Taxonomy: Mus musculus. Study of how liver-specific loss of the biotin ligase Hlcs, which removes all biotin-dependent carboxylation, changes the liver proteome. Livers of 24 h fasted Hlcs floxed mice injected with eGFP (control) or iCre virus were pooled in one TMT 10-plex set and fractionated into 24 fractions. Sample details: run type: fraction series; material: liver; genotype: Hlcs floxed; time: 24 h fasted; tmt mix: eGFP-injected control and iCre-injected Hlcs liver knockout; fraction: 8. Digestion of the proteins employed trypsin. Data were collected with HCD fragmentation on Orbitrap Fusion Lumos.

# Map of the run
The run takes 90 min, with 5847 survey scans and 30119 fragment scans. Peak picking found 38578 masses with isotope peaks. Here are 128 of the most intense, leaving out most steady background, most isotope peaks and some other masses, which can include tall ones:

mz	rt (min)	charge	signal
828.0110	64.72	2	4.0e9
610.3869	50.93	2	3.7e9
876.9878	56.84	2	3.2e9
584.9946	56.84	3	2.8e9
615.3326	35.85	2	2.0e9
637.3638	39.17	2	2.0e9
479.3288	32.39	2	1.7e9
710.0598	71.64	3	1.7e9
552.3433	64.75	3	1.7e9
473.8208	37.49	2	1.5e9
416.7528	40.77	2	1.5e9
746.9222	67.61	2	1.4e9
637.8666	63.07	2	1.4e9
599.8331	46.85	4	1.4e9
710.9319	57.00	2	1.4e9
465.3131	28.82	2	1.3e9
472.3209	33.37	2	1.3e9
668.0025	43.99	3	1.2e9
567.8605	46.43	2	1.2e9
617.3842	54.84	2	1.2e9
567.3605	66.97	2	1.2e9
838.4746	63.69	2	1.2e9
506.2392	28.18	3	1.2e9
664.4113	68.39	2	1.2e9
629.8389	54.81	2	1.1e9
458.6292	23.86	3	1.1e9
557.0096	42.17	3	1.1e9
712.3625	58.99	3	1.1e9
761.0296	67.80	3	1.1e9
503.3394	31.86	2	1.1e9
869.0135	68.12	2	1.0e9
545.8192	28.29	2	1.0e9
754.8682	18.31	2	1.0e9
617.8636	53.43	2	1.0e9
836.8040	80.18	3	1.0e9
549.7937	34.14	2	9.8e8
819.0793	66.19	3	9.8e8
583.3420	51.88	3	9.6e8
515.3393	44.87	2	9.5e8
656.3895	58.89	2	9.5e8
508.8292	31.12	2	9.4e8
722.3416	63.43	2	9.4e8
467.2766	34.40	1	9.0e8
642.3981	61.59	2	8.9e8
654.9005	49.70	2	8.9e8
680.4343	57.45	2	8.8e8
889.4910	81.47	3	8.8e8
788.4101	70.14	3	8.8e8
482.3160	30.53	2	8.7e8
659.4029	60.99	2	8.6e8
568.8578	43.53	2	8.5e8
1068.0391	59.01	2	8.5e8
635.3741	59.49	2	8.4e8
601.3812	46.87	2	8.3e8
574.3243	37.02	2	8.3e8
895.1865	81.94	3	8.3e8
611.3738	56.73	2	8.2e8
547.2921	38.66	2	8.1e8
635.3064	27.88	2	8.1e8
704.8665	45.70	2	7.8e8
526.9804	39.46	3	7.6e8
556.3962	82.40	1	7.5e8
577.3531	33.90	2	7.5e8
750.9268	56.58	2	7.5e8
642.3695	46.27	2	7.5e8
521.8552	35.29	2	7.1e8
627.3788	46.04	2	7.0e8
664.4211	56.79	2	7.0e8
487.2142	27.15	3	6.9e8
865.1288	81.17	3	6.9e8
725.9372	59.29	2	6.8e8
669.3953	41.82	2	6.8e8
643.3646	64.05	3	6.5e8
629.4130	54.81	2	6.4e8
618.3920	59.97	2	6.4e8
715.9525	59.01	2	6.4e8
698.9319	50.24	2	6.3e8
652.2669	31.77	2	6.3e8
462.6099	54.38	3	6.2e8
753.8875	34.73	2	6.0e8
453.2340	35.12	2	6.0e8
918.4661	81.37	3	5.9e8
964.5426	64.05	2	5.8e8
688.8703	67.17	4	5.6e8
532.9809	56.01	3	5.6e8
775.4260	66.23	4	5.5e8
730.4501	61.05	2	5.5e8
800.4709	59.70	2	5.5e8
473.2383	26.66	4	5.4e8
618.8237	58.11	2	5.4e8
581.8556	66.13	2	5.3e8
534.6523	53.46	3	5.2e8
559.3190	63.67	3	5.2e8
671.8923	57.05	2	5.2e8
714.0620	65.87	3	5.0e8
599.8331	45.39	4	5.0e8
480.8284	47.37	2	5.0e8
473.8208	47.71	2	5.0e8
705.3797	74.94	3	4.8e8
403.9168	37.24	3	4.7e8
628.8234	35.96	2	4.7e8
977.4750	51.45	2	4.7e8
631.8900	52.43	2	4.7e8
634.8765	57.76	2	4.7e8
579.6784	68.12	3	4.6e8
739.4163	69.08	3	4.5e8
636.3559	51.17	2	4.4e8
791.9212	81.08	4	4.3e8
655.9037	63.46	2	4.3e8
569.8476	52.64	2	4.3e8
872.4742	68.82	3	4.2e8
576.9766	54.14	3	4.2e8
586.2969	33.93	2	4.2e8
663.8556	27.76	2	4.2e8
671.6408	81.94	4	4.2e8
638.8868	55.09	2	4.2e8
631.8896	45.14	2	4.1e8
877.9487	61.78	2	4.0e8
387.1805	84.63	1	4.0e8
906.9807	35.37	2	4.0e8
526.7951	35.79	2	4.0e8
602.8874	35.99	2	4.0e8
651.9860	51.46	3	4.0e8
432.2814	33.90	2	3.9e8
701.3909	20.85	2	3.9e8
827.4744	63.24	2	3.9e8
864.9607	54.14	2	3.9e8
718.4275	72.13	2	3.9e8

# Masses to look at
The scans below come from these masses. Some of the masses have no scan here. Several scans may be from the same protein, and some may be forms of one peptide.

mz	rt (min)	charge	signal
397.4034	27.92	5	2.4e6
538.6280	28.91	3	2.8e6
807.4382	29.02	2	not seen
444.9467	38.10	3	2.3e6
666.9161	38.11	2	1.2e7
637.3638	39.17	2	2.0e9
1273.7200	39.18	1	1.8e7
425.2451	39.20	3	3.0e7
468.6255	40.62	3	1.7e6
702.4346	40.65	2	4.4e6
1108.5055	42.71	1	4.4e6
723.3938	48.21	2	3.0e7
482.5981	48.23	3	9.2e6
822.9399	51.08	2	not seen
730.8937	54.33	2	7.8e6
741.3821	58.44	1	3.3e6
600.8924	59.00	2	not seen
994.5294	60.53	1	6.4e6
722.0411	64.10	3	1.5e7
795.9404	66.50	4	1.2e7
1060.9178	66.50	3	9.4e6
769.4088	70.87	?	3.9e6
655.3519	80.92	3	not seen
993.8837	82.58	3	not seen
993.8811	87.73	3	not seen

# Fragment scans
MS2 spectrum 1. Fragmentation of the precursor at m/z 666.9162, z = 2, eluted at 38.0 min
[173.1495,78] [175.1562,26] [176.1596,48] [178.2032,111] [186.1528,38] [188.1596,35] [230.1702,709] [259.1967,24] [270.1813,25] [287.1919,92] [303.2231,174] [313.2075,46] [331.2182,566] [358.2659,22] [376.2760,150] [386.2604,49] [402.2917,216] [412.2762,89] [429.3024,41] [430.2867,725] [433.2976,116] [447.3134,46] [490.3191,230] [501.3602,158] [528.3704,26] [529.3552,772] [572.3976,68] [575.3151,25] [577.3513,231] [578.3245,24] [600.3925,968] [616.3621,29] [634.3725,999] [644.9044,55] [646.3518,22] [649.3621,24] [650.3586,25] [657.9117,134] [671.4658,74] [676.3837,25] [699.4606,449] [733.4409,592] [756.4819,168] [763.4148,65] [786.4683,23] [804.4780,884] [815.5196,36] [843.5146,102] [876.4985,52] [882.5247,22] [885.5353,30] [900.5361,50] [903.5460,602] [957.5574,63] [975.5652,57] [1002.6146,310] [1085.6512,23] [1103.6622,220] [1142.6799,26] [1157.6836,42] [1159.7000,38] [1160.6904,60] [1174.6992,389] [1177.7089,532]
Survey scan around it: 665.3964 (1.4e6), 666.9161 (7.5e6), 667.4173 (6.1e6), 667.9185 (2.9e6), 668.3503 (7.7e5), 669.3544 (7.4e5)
Suggested sequence: (tmt)-TVVAVGSGGK(tmt) [almost certain]
Source protein: 10 kDa heat shock protein, mitochondrial (Hspe1, Q64433)
Annotation:
376.28	y1+
433.30	y2+
490.32	y3+
577.35	y4+
634.37	y5+
733.44	y6+
804.48	y7+
903.55	y8+
1002.61	y9+
331.22	b1+
430.29	b2+
529.36	b3+
600.39	b4+
699.46	b5+
756.48	b6+
843.51	b7+
900.54	b8+
957.56	b9+
358.27	y1-H2O+
616.36	y5-H2O+
786.47	y7-H2O+
885.54	y8-H2O+
412.28	b2-H2O+
882.52	b8-H2O+
303.22	a1+
402.29	a2+
501.36	a3+
572.40	a4+
671.47	a5+
815.52	a7+
657.91	parent-H2O++
270.18	internal VVA
230.17	tag ion

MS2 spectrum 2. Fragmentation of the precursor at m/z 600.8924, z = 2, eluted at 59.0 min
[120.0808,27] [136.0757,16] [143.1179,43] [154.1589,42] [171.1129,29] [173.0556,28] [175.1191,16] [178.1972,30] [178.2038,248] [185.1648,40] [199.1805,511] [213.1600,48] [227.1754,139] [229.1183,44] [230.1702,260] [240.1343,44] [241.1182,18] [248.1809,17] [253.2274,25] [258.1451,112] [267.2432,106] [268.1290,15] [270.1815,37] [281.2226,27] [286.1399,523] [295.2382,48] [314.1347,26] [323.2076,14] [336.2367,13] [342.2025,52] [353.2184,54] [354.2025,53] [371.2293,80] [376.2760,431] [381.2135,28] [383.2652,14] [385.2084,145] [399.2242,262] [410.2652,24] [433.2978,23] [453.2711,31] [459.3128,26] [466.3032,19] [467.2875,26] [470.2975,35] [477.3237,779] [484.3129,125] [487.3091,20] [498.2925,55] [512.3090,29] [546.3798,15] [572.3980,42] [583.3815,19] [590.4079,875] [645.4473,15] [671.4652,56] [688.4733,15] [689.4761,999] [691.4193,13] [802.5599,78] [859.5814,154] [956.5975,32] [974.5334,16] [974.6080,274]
Suggested sequence: LIDGIVLTK(tmt) [almost certain]
Source protein: Signal recognition particle receptor subunit alpha (Srpra, Q9DBG7)
Annotation:
376.28	y1+
477.32	y2+
590.41	y3+
689.48	y4+
802.56	y5+
859.58	y6+
974.61	y7+
227.18	b2+
342.20	b3+
399.22	b4+
512.31	b5+
459.31	y2-H2O+
572.40	y3-H2O+
671.47	y4-H2O+
336.24	y4-H2O++
956.60	y7-H2O+
381.21	b4-H2O+
199.18	a2+
371.23	a4+
484.31	a5+
143.12	internal GI-CO
171.11	internal GI
173.06	internal DG
185.16	internal IV-CO
213.16	internal IV
229.12	internal ID
270.18	internal GIV
286.14	internal IDG
383.27	internal GIVL
385.21	internal DGIV
230.17	tag ion

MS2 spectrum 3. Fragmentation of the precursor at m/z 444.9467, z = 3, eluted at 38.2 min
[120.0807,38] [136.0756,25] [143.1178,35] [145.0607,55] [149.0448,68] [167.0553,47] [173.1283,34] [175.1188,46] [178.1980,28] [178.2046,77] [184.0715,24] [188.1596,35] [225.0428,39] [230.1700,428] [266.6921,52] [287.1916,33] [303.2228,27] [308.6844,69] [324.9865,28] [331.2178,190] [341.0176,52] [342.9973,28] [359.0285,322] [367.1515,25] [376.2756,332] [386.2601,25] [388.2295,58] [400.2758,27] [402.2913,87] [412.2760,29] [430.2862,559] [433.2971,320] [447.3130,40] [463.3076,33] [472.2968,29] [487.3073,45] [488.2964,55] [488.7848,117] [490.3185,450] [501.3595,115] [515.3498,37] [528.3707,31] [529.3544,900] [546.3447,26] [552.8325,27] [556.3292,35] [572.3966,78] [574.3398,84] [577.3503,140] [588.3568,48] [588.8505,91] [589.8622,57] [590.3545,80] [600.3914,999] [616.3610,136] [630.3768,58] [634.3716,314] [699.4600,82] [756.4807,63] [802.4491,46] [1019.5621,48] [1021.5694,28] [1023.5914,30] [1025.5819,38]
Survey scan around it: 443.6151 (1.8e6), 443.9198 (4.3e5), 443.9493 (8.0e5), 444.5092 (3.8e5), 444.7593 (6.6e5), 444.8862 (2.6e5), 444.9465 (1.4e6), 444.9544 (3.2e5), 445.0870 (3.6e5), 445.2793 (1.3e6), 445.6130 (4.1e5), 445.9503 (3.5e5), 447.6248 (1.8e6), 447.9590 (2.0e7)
Same neutral mass as scan 1, in a different charge state and at about the same time. The peaks in common include that scan's b4+, b5+, b6+, y1+, y2+, y3+, y4+ and y5+.
Suggested sequence: (tmt)-TVVAVGSGGK(tmt) [almost certain]
Source protein: 10 kDa heat shock protein, mitochondrial (Hspe1, Q64433)
Annotation:
376.28	y1+
433.30	y2+
490.32	y3+
577.35	y4+
634.37	y5+
331.22	b1+
430.29	b2+
529.35	b3+
600.39	b4+
699.46	b5+
756.48	b6+
616.36	y5-H2O+
308.68	y5-H2O++
412.28	b2-H2O+
303.22	a1+
402.29	a2+
501.36	a3+
572.40	a4+
145.06	internal GS
230.17	tag ion

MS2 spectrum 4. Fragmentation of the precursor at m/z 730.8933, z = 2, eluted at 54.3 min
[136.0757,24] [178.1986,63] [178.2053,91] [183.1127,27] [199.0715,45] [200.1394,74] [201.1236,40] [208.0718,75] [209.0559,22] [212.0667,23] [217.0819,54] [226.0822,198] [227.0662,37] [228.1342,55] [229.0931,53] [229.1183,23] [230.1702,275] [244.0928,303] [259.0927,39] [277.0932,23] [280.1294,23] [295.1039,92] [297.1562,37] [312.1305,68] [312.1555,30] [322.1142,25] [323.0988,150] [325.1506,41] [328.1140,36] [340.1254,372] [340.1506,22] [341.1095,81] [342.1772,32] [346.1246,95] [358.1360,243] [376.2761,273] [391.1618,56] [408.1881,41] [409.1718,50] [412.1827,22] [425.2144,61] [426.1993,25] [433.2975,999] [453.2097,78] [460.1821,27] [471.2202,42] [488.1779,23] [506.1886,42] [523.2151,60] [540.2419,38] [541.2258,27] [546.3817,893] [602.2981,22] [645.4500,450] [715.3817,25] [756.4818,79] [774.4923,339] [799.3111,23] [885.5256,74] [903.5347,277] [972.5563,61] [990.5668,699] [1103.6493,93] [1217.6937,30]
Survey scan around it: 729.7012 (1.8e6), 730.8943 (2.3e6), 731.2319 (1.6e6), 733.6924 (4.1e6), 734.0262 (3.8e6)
Suggested sequence: ENNLSEEVLGK(tmt) [almost certain]
Source protein: Disks large-associated protein 4 (Dlgap4, B1AZP2)
Annotation:
376.28	y1+
433.30	y2+
546.38	y3+
645.45	y4+
774.49	y5+
903.53	y6+
990.57	y7+
1103.65	y8+
1217.69	y9+
244.09	b2+
358.14	b3+
471.22	b4+
756.48	y5-H2O+
885.53	y6-H2O+
972.56	y7-H2O+
226.08	b2-H2O+
227.07	b2-NH3+
340.13	b3-H2O+
341.11	b3-NH3+
453.21	b4-H2O+
540.24	b5-H2O+
541.23	b5-NH3+
799.31	b7-NH3+
183.11	internal LS-H2O
199.07	internal SE-H2O
200.14	internal NL-CO
201.12	internal LS
217.08	internal SE
228.13	internal NL
229.09	internal NN
229.12	internal EV
259.09	internal EE
328.11	internal SEE-H2O
342.18	internal NNL
346.12	internal SEE
230.17	tag ion

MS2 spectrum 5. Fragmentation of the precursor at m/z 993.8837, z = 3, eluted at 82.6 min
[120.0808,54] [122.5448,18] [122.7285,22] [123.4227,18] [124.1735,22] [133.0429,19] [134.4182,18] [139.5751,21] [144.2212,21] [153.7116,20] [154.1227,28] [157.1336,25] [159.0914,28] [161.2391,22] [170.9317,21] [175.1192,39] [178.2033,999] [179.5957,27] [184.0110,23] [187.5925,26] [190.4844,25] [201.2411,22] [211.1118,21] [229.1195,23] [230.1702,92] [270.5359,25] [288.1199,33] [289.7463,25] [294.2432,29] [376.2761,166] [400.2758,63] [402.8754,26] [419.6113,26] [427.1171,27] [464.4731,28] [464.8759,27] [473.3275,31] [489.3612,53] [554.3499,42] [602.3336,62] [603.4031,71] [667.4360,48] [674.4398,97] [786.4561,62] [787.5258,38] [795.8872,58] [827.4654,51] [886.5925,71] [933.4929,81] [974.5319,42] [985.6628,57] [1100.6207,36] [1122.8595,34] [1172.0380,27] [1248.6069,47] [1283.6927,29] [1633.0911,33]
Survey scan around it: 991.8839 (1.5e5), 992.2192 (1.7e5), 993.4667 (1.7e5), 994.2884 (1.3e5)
Suggested sequence: K(tmt)EDIAM(ox)WEVNEAFSVVVLANIK(tmt) [more likely than not]; alternatively (tmt)-KEDIAM(ox)WEVNEAFSVVVLANIK(tmt) [less likely]
The peaks do not settle the modification site.
Source protein: Acetyl-CoA acetyltransferase, mitochondrial (Acat1, Q8QZT1)
Annotation (best match):
376.28	y1+
489.36	y2+
603.40	y3+
674.44	y4+
787.53	y5+
886.59	y6+
985.66	y7+
602.33	b3+
786.46	b5+
933.49	b6+
1248.61	b8+
795.89	b11++
120.08	Imm-F
159.09	Imm-W
230.17	tag ion

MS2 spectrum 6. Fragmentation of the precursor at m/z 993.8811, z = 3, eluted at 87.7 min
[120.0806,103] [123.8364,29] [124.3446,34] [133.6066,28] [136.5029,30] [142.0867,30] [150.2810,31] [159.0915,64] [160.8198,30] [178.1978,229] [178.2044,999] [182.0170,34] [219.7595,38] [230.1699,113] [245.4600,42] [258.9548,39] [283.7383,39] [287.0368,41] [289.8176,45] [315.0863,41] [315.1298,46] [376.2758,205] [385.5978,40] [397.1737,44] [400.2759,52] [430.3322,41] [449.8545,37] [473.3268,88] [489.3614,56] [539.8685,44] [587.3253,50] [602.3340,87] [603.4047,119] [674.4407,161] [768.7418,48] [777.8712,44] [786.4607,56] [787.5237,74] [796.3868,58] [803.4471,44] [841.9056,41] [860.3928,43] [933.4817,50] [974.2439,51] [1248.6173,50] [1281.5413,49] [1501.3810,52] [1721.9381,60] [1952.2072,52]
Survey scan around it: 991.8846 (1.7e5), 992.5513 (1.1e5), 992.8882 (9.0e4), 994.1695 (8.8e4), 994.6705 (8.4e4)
Suggested sequence: (tmt)-KEDIAM(ox)WEVNEAFSVVVLANIK(tmt) [about even]; alternatively K(tmt)EDIAM(ox)WEVNEAFSVVVLANIK(tmt) [less likely]
The peaks do not settle the modification site.
Source protein: Acetyl-CoA acetyltransferase, mitochondrial (Acat1, Q8QZT1)
Annotation (best match):
376.28	y1+
489.36	y2+
603.40	y3+
674.44	y4+
787.52	y5+
602.33	b3+
786.46	b5+
933.48	b6+
1248.62	b8+
315.13	internal NEA
120.08	Imm-F
159.09	Imm-W
230.17	tag ion

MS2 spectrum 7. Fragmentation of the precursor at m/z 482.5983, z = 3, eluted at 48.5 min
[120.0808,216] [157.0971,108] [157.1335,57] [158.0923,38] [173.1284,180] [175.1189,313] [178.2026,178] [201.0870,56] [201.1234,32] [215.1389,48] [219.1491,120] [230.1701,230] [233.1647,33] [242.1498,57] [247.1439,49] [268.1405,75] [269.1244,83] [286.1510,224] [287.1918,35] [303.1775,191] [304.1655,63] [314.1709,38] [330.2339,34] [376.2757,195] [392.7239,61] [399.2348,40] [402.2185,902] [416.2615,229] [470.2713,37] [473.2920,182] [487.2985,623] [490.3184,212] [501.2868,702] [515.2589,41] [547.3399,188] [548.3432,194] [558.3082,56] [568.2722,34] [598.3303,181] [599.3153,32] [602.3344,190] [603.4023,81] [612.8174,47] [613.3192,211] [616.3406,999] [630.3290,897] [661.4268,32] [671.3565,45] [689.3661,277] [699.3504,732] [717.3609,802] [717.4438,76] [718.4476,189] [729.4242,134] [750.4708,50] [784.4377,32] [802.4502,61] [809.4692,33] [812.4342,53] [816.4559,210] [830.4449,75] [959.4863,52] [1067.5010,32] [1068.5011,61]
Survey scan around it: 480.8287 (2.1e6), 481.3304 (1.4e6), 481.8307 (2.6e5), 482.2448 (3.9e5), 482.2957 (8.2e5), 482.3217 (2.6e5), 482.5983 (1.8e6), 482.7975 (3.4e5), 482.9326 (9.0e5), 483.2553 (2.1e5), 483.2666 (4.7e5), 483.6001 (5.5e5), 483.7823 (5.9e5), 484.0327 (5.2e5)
Suggested sequence: (tmt)-GDVESIEAIQR [almost certain]
Source protein: Leucine-rich PPR motif-containing protein, mitochondrial (Lrpprc, Q6PB66)
Annotation:
175.12	y1+
303.18	y2+
416.26	y3+
487.30	y4+
616.34	y5+
729.42	y6+
816.46	y7+
287.19	b1+
402.22	b2+
501.29	b3+
630.33	b4+
717.36	b5+
830.44	b6+
959.49	b7+
158.09	y1-NH3+
286.15	y2-NH3+
399.23	y3-NH3+
470.27	y4-NH3+
598.33	y5-H2O+
599.32	y5-NH3+
699.35	b5-H2O+
812.43	b6-H2O+
473.29	a3+
602.33	a4+
689.37	a5+
802.45	a6+
173.13	internal SI-CO
201.09	internal EA
201.12	internal SI
242.15	internal IQ
314.17	internal IEA
230.17	tag ion

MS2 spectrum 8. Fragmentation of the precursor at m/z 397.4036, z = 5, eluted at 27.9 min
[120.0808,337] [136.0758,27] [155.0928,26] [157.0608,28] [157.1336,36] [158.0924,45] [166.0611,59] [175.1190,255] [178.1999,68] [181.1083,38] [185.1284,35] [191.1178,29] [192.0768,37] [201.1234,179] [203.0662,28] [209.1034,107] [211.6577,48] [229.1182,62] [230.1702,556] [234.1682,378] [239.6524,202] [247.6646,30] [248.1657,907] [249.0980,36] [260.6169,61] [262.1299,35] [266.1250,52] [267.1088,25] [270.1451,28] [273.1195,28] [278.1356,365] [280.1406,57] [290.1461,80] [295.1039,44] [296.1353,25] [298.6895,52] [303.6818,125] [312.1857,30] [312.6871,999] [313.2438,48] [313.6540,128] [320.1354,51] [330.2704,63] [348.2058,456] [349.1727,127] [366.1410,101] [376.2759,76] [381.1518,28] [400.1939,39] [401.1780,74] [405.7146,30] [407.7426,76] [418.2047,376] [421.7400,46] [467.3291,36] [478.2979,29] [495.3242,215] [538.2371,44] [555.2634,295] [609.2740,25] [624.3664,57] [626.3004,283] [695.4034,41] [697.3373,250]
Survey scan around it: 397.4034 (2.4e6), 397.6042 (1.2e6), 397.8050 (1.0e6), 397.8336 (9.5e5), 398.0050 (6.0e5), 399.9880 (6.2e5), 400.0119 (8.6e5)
Suggested sequence: (tmt)-KHEAFESDLAAHQDR [more likely than not]; alternatively K(tmt)HEAFESDLAAHQDR [less likely]
The peaks do not settle the modification site.
Source protein: Alpha-actinin-1 (Actn1, Q7TPR4) (or a close relative)
Annotation (best match):
175.12	y1+
290.15	y2+
418.20	y3+
555.26	y4+
278.14	y4++
626.30	y5+
313.65	y5++
697.34	y6+
349.17	y6++
405.71	y7++
495.32	b2+
248.17	b2++
624.37	b3+
312.69	b3++
695.40	b4+
348.21	b4++
421.74	b5++
158.09	y1-NH3+
273.12	y2-NH3+
400.19	y3-H2O+
401.18	y3-NH3+
538.24	y4-NH3+
609.27	y5-NH3+
478.30	b2-NH3+
239.65	b2-NH3++
303.68	b3-H2O++
330.27	a1+
467.33	a2+
157.13	internal LA-CO
181.11	internal AH-CO
185.13	internal LA
201.12	internal DL-CO
203.07	internal SD
209.10	internal AH
229.12	internal DL
249.10	internal HE-H2O
266.13	internal HQ
267.11	internal HE
280.14	internal AAH
381.15	internal HQD
120.08	Imm-F
230.17	tag ion

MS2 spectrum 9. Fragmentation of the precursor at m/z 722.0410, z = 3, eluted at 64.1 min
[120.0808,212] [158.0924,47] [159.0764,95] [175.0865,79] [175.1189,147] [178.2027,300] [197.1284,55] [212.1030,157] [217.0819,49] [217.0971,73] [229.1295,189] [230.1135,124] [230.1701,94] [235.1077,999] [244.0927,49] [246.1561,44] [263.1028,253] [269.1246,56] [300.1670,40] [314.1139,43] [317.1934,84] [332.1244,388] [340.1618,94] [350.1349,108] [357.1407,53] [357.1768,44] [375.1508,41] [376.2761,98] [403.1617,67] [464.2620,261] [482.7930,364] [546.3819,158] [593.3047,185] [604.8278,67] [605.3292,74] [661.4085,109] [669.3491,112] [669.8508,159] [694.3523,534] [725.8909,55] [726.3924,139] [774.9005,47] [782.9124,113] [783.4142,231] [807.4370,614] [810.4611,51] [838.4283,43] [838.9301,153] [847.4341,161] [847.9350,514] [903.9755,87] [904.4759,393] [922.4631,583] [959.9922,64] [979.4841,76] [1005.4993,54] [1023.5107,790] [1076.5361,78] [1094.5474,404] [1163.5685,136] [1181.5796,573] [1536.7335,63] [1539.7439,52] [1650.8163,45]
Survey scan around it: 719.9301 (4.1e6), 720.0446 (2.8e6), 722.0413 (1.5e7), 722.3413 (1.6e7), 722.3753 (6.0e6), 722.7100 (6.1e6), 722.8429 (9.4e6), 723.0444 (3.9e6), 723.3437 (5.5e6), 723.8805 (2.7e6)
Suggested sequence: AGTQIENIEEDFRDGLK(tmt) [almost certain]
Source protein: Alpha-actinin-1 (Actn1, Q7TPR4)
Annotation:
376.28	y1+
546.38	y3+
661.41	y4+
482.79	y6++
604.83	y8++
669.35	y9++
725.89	y10++
782.91	y11++
847.43	y12++
903.98	y13++
230.11	b3+
838.43	y12-H2O++
212.10	b3-H2O+
340.16	b4-H2O+
120.08	Imm-F
230.17	tag ion
605.33	y8++ 13C
669.85	y9++ 13C

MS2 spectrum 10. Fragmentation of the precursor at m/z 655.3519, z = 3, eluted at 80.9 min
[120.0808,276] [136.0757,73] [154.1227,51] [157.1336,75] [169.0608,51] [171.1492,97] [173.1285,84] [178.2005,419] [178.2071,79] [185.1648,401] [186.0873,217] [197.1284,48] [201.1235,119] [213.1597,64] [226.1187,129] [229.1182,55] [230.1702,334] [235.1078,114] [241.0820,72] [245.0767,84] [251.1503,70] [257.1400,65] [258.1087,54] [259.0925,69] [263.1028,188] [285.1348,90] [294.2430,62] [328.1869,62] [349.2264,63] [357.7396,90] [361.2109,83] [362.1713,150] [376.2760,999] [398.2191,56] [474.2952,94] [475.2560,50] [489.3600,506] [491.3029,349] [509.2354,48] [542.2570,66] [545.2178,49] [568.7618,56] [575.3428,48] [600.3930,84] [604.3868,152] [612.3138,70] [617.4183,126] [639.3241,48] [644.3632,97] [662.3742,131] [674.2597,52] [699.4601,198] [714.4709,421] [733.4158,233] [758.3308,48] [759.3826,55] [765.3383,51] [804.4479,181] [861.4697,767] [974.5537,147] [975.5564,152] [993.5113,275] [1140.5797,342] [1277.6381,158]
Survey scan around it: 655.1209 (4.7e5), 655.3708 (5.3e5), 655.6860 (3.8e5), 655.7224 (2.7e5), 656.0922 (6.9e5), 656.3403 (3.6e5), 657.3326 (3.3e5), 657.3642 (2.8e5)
Suggested sequence: LVDFVIHFMEEIDK(tmt) [almost certain]
Source protein: Actin-related protein 2/3 complex subunit 4 (Arpc4, P59999)
Annotation:
376.28	y1+
491.30	y2+
604.39	y3+
993.51	y6+
1140.58	y7+
1277.64	y8+
639.32	y8++
213.16	b2+
328.19	b3+
475.26	b4+
185.16	a2+
362.17	internal VDF
398.22	internal IHF
545.22	internal HFME
120.08	Imm-F
230.17	tag ion

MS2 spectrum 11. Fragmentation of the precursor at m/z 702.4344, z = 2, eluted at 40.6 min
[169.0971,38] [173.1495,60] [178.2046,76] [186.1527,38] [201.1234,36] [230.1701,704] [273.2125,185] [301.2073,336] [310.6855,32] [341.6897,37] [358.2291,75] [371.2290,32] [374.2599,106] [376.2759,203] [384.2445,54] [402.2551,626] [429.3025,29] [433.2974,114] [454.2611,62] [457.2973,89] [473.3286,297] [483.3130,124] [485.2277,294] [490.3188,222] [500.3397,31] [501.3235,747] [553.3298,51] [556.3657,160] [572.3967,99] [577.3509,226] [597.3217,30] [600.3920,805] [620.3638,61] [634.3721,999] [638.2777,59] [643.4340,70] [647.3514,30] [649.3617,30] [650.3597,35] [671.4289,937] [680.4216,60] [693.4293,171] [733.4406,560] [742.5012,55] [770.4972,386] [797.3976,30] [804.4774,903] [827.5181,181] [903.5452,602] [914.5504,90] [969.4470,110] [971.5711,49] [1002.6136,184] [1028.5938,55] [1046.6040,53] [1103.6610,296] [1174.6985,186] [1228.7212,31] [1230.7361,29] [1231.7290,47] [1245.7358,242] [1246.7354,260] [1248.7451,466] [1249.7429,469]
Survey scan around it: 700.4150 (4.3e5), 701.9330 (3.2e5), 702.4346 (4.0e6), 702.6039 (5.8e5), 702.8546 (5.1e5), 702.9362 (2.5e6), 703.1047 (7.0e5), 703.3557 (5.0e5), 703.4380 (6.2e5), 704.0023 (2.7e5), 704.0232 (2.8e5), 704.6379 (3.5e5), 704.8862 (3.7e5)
Compared with scan 3, the neutral mass is about 71.04 Da heavier. The peaks in common include scan 3's y1+, y2+, y3+, y4+ and y5+. Moved by the same mass: scan 3's b1+ to 402.26 (b2+ here), b2+ to 501.32 (b3+ here), b3+ to 600.39 (b4+ here), b4+ to 671.43 (b5+ here), b5+ to 770.50 (b6+ here).
Suggested sequence: (tmt)-ATVVAVGSGGK(tmt) [almost certain]
Source protein: 10 kDa heat shock protein, mitochondrial (Hspe1, Q64433)
Annotation:
376.28	y1+
433.30	y2+
490.32	y3+
577.35	y4+
634.37	y5+
733.44	y6+
804.48	y7+
903.55	y8+
1002.61	y9+
1103.66	y10+
301.21	b1+
402.26	b2+
501.32	b3+
600.39	b4+
671.43	b5+
770.50	b6+
827.52	b7+
914.55	b8+
971.57	b9+
1028.59	b10+
384.24	b2-H2O+
483.31	b3-H2O+
273.21	a1+
374.26	a2+
473.33	a3+
572.40	a4+
643.43	a5+
742.50	a6+
693.43	parent-H2O++
201.12	internal TV
371.23	internal TVVA
230.17	tag ion

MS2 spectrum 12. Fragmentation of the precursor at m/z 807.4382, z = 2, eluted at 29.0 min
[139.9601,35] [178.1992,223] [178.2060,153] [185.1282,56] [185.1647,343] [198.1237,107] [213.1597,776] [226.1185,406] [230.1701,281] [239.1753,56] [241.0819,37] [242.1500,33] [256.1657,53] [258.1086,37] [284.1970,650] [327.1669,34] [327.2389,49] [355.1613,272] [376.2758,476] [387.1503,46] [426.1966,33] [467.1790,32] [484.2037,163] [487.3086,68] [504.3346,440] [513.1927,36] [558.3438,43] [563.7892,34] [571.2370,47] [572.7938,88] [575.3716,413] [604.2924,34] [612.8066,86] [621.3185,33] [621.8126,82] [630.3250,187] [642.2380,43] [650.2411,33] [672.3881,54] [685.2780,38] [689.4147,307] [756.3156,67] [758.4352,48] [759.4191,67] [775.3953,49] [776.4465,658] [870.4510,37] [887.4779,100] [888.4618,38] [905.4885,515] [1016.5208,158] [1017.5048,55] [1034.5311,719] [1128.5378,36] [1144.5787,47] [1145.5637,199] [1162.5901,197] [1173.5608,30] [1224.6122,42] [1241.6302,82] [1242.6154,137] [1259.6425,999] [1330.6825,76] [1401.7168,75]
Suggested sequence: VLAAPQEESNAQK(tmt) [almost certain]
Source protein: Lipid droplet-associated hydrolase (Ldah, Q8BVA5)
Annotation:
376.28	y1+
504.33	y2+
575.37	y3+
689.41	y4+
776.45	y5+
905.49	y6+
1034.53	y7+
1162.59	y8+
1259.64	y9+
630.33	y9++
1330.68	y10+
1401.72	y11+
213.16	b2+
284.20	b3+
487.31	y2-NH3+
558.34	y3-NH3+
672.39	y4-NH3+
758.44	y5-H2O+
759.42	y5-NH3+
887.48	y6-H2O+
888.46	y6-NH3+
1016.52	y7-H2O+
1017.50	y7-NH3+
1144.58	y8-H2O+
1145.56	y8-NH3+
572.79	y8-H2O++
1241.63	y9-H2O+
1242.62	y9-NH3+
621.32	y9-H2O++
621.81	y9-NH3++
185.16	a2+
185.13	internal LA
198.12	internal PQ-CO
226.12	internal PQ
256.17	internal LAA
258.11	internal QE
355.16	internal PQE
387.15	internal QEE
426.20	internal APQE
484.20	internal PQEE
571.24	internal PQEES
685.28	internal PQEESN
230.17	tag ion

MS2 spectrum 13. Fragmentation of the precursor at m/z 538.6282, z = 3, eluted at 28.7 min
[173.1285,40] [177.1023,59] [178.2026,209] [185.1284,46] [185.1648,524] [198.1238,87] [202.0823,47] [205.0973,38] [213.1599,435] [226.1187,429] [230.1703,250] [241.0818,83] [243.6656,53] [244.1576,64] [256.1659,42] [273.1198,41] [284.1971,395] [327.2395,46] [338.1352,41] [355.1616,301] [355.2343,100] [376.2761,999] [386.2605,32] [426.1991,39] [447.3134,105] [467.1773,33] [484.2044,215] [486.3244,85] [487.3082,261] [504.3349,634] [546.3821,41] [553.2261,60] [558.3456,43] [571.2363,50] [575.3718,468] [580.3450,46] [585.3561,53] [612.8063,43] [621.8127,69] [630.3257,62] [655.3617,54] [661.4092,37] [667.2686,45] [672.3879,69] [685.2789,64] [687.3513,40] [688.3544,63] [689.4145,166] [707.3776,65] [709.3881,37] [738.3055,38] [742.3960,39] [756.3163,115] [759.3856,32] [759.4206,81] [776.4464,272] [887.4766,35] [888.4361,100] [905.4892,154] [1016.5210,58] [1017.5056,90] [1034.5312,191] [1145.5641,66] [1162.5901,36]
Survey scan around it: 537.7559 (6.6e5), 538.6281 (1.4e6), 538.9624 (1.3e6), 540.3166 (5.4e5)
Same neutral mass as scan 12, at another charge and at about the same time. Recurring here: scan 12's y2+, y3+, y4+, y5+, y6+, y7+, y8+ and y9++.
Suggested sequence: VLAAPQEESNAQK(tmt) [almost certain]
Source protein: Lipid droplet-associated hydrolase (Ldah, Q8BVA5)
Annotation:
376.28	y1+
504.33	y2+
575.37	y3+
689.41	y4+
776.45	y5+
905.49	y6+
1034.53	y7+
1162.59	y8+
630.33	y9++
213.16	b2+
284.20	b3+
355.23	b4+
580.35	b6+
709.39	b7+
486.32	y2-H2O+
487.31	y2-NH3+
244.16	y2-NH3++
558.35	y3-NH3+
672.39	y4-NH3+
759.42	y5-NH3+
887.48	y6-H2O+
1016.52	y7-H2O+
1017.51	y7-NH3+
1145.56	y8-NH3+
621.81	y9-NH3++
185.16	a2+
327.24	a4+
185.13	internal LA
198.12	internal PQ-CO
202.08	internal SN
226.12	internal PQ
256.17	internal LAA
273.12	internal SNA
355.16	internal PQE
426.20	internal APQE
484.20	internal PQEE
571.24	internal PQEES
685.28	internal PQEESN
230.17	tag ion

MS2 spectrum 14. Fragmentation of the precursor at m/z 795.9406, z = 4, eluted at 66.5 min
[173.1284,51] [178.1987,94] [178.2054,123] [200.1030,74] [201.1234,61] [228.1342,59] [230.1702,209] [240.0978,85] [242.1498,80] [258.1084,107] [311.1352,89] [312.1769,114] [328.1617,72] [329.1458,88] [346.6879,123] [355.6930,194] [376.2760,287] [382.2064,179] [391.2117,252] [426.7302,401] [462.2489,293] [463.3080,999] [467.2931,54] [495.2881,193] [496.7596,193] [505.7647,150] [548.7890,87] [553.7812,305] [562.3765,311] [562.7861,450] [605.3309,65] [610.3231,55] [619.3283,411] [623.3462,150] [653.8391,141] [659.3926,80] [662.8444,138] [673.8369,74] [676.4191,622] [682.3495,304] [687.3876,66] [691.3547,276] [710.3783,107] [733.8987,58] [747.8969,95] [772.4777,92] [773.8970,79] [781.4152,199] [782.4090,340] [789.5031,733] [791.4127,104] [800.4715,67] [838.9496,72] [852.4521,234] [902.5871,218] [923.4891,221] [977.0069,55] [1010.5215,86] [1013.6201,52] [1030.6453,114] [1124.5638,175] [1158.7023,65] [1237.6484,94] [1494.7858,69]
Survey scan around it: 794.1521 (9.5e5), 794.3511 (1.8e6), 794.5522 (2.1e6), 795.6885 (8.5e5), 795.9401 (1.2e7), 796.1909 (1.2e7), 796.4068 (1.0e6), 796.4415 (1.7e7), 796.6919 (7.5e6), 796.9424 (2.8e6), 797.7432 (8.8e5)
Suggested sequence: (tmt)-AGHQSAAASNLSGLSLQEAQQILNVSK(tmt) [almost certain]
Source protein: Mitochondrial import inner membrane translocase subunit TIM16 (Pam16, Q9CQV1)
Annotation:
376.28	y1+
463.31	y2+
562.38	y3+
676.42	y4+
789.50	y5+
902.59	y6+
1030.65	y7+
1158.70	y8+
800.47	y12++
495.29	b3+
623.35	b4+
312.18	b4++
710.38	b5+
355.69	b5++
781.42	b6+
391.21	b6++
852.45	b7+
426.73	b7++
923.49	b8+
462.25	b8++
1010.52	b9+
505.76	b9++
1124.56	b10+
562.79	b10++
1237.65	b11+
619.33	b11++
662.84	b12++
691.35	b13++
1494.79	b14+
747.90	b14++
791.41	b15++
659.39	y4-NH3+
772.48	y5-NH3+
1013.62	y7-NH3+
605.33	b4-H2O+
346.69	b5-H2O++
382.21	b6-H2O++
496.76	b9-H2O++
553.78	b10-H2O++
610.32	b11-H2O++
653.84	b12-H2O++
682.35	b13-H2O++
782.41	b15-H2O++
838.95	b16-H2O++
467.29	a3+
173.13	internal LS-CO
200.10	internal AQ
201.12	internal LS
228.13	internal NL
240.10	internal QE-H2O
242.15	internal LQ
258.11	internal QE
311.14	internal QEA-H2O
328.16	internal AQQ
329.15	internal QEA
230.17	tag ion

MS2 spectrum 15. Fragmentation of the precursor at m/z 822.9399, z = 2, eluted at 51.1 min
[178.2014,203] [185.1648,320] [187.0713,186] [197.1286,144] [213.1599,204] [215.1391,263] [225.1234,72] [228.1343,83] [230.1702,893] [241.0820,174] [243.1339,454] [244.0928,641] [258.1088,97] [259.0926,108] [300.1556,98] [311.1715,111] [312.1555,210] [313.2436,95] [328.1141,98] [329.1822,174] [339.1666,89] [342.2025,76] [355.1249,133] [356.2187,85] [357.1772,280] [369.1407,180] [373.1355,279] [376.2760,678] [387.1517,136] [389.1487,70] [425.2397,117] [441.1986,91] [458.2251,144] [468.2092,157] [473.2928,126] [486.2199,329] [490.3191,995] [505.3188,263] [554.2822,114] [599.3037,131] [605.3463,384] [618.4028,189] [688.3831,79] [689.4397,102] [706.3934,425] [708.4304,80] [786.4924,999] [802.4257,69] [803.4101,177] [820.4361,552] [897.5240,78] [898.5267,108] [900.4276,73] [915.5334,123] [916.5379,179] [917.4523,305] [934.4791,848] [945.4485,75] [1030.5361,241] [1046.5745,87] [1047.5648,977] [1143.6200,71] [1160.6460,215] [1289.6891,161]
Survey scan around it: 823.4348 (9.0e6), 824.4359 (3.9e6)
Suggested sequence: VIEEQMEPALEK(tmt) [almost certain]
Source protein: Leucine-rich PPR motif-containing protein, mitochondrial (Lrpprc, Q6PB66)
Annotation:
376.28	y1+
505.32	y2+
618.40	y3+
689.44	y4+
786.49	y5+
915.53	y6+
1046.57	y7+
213.16	b2+
342.20	b3+
599.30	b5+
897.52	y6-H2O+
185.16	a2+
369.14	internal EEQ-H2O
387.15	internal EEQ
389.15	internal EQM
230.17	tag ion

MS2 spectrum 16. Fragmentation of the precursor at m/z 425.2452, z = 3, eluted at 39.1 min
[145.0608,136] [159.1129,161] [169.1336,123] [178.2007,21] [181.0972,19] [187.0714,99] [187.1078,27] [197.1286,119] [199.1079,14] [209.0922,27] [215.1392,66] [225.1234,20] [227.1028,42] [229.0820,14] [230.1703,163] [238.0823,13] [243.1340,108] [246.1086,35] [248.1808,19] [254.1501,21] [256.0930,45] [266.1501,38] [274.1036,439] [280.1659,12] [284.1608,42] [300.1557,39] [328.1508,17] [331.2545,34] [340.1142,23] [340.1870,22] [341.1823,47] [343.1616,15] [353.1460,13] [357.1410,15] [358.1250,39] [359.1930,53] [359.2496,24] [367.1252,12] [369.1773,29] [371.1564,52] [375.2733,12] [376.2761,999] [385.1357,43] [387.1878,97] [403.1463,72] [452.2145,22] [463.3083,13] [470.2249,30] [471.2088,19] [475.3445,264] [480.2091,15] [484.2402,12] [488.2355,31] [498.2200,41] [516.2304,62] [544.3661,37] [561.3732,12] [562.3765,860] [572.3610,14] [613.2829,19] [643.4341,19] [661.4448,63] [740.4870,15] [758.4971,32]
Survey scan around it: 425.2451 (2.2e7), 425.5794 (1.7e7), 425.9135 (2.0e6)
Suggested sequence: SGEIEPVSVK(tmt) [almost certain]
Source protein: 10 kDa heat shock protein, mitochondrial (Hspe1, Q64433)
Annotation:
376.28	y1+
475.34	y2+
562.38	y3+
661.44	y4+
758.50	y5+
145.06	b2+
274.10	b3+
387.19	b4+
516.23	b5+
613.28	b6+
359.25	y1-NH3+
544.37	y3-H2O+
643.43	y4-H2O+
740.49	y5-H2O+
256.09	b3-H2O+
369.18	b4-H2O+
498.22	b5-H2O+
246.11	a3+
359.19	a4+
488.24	a5+
159.11	internal VS-CO
169.13	internal PV-CO
187.07	internal GE
187.11	internal VS
197.13	internal PV
199.11	internal EP-CO
209.09	internal EP-H2O
215.14	internal EI-CO
225.12	internal EI-H2O
227.10	internal EP
243.13	internal EI
266.15	internal PVS-H2O
284.16	internal PVS
300.16	internal GEI
340.19	internal IEP
230.17	tag ion

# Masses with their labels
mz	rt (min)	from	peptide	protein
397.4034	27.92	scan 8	(tmt)-KHEAFESDLAAHQDR (site uncertain)	Actn1 (or a close relative)
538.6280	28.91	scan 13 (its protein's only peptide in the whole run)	VLAAPQEESNAQK(tmt)	Ldah (rests on one peptide)
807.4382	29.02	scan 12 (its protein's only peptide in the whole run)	VLAAPQEESNAQK(tmt)	Ldah (rests on one peptide)
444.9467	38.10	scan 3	(tmt)-TVVAVGSGGK(tmt)	Hspe1
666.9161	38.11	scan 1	(tmt)-TVVAVGSGGK(tmt)	Hspe1
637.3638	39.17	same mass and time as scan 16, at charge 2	SGEIEPVSVK(tmt)	Hspe1
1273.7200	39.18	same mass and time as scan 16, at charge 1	SGEIEPVSVK(tmt)	Hspe1
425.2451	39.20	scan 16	SGEIEPVSVK(tmt)	Hspe1
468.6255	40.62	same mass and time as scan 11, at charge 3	(tmt)-ATVVAVGSGGK(tmt)	Hspe1
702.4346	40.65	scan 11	(tmt)-ATVVAVGSGGK(tmt)	Hspe1
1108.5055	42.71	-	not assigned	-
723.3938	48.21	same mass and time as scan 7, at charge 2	(tmt)-GDVESIEAIQR	Lrpprc
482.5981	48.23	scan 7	(tmt)-GDVESIEAIQR	Lrpprc
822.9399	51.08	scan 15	VIEEQMEPALEK(tmt)	Lrpprc
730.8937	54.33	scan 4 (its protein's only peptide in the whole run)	ENNLSEEVLGK(tmt)	Dlgap4 (rests on one peptide)
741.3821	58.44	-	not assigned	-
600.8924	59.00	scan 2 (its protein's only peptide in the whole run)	LIDGIVLTK(tmt)	Srpra (rests on one peptide)
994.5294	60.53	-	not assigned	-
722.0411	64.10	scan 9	AGTQIENIEEDFRDGLK(tmt)	Actn1
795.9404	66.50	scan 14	(tmt)-AGHQSAAASNLSGLSLQEAQQILNVSK(tmt)	Pam16
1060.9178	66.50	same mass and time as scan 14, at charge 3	(tmt)-AGHQSAAASNLSGLSLQEAQQILNVSK(tmt)	Pam16
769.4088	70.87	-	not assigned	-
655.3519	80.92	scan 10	LVDFVIHFMEEIDK(tmt)	Arpc4
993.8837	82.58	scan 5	K(tmt)EDIAM(ox)WEVNEAFSVVVLANIK(tmt) (site uncertain)	Acat1
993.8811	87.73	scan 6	(tmt)-KEDIAM(ox)WEVNEAFSVVVLANIK(tmt) (site uncertain)	Acat1

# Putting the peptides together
- Scans 1, 3, 11 and 16: 3 peptides of 10 kDa heat shock protein, mitochondrial (Hspe1, Q64433). These scans cover residues 44-54 and 57-66 of its 102 residues.
- Scans 7 and 15: 2 peptides of Leucine-rich PPR motif-containing protein, mitochondrial (Lrpprc, Q6PB66). These scans cover residues 1152-1162 and 1223-1234 of its 1392 residues.
- Scans 8 and 9: 2 peptides of Alpha-actinin-1 (Actn1, Q7TPR4). These scans cover residues 48-64 and 436-450 of its 892 residues. 1 of the peptides could also come from a close relative.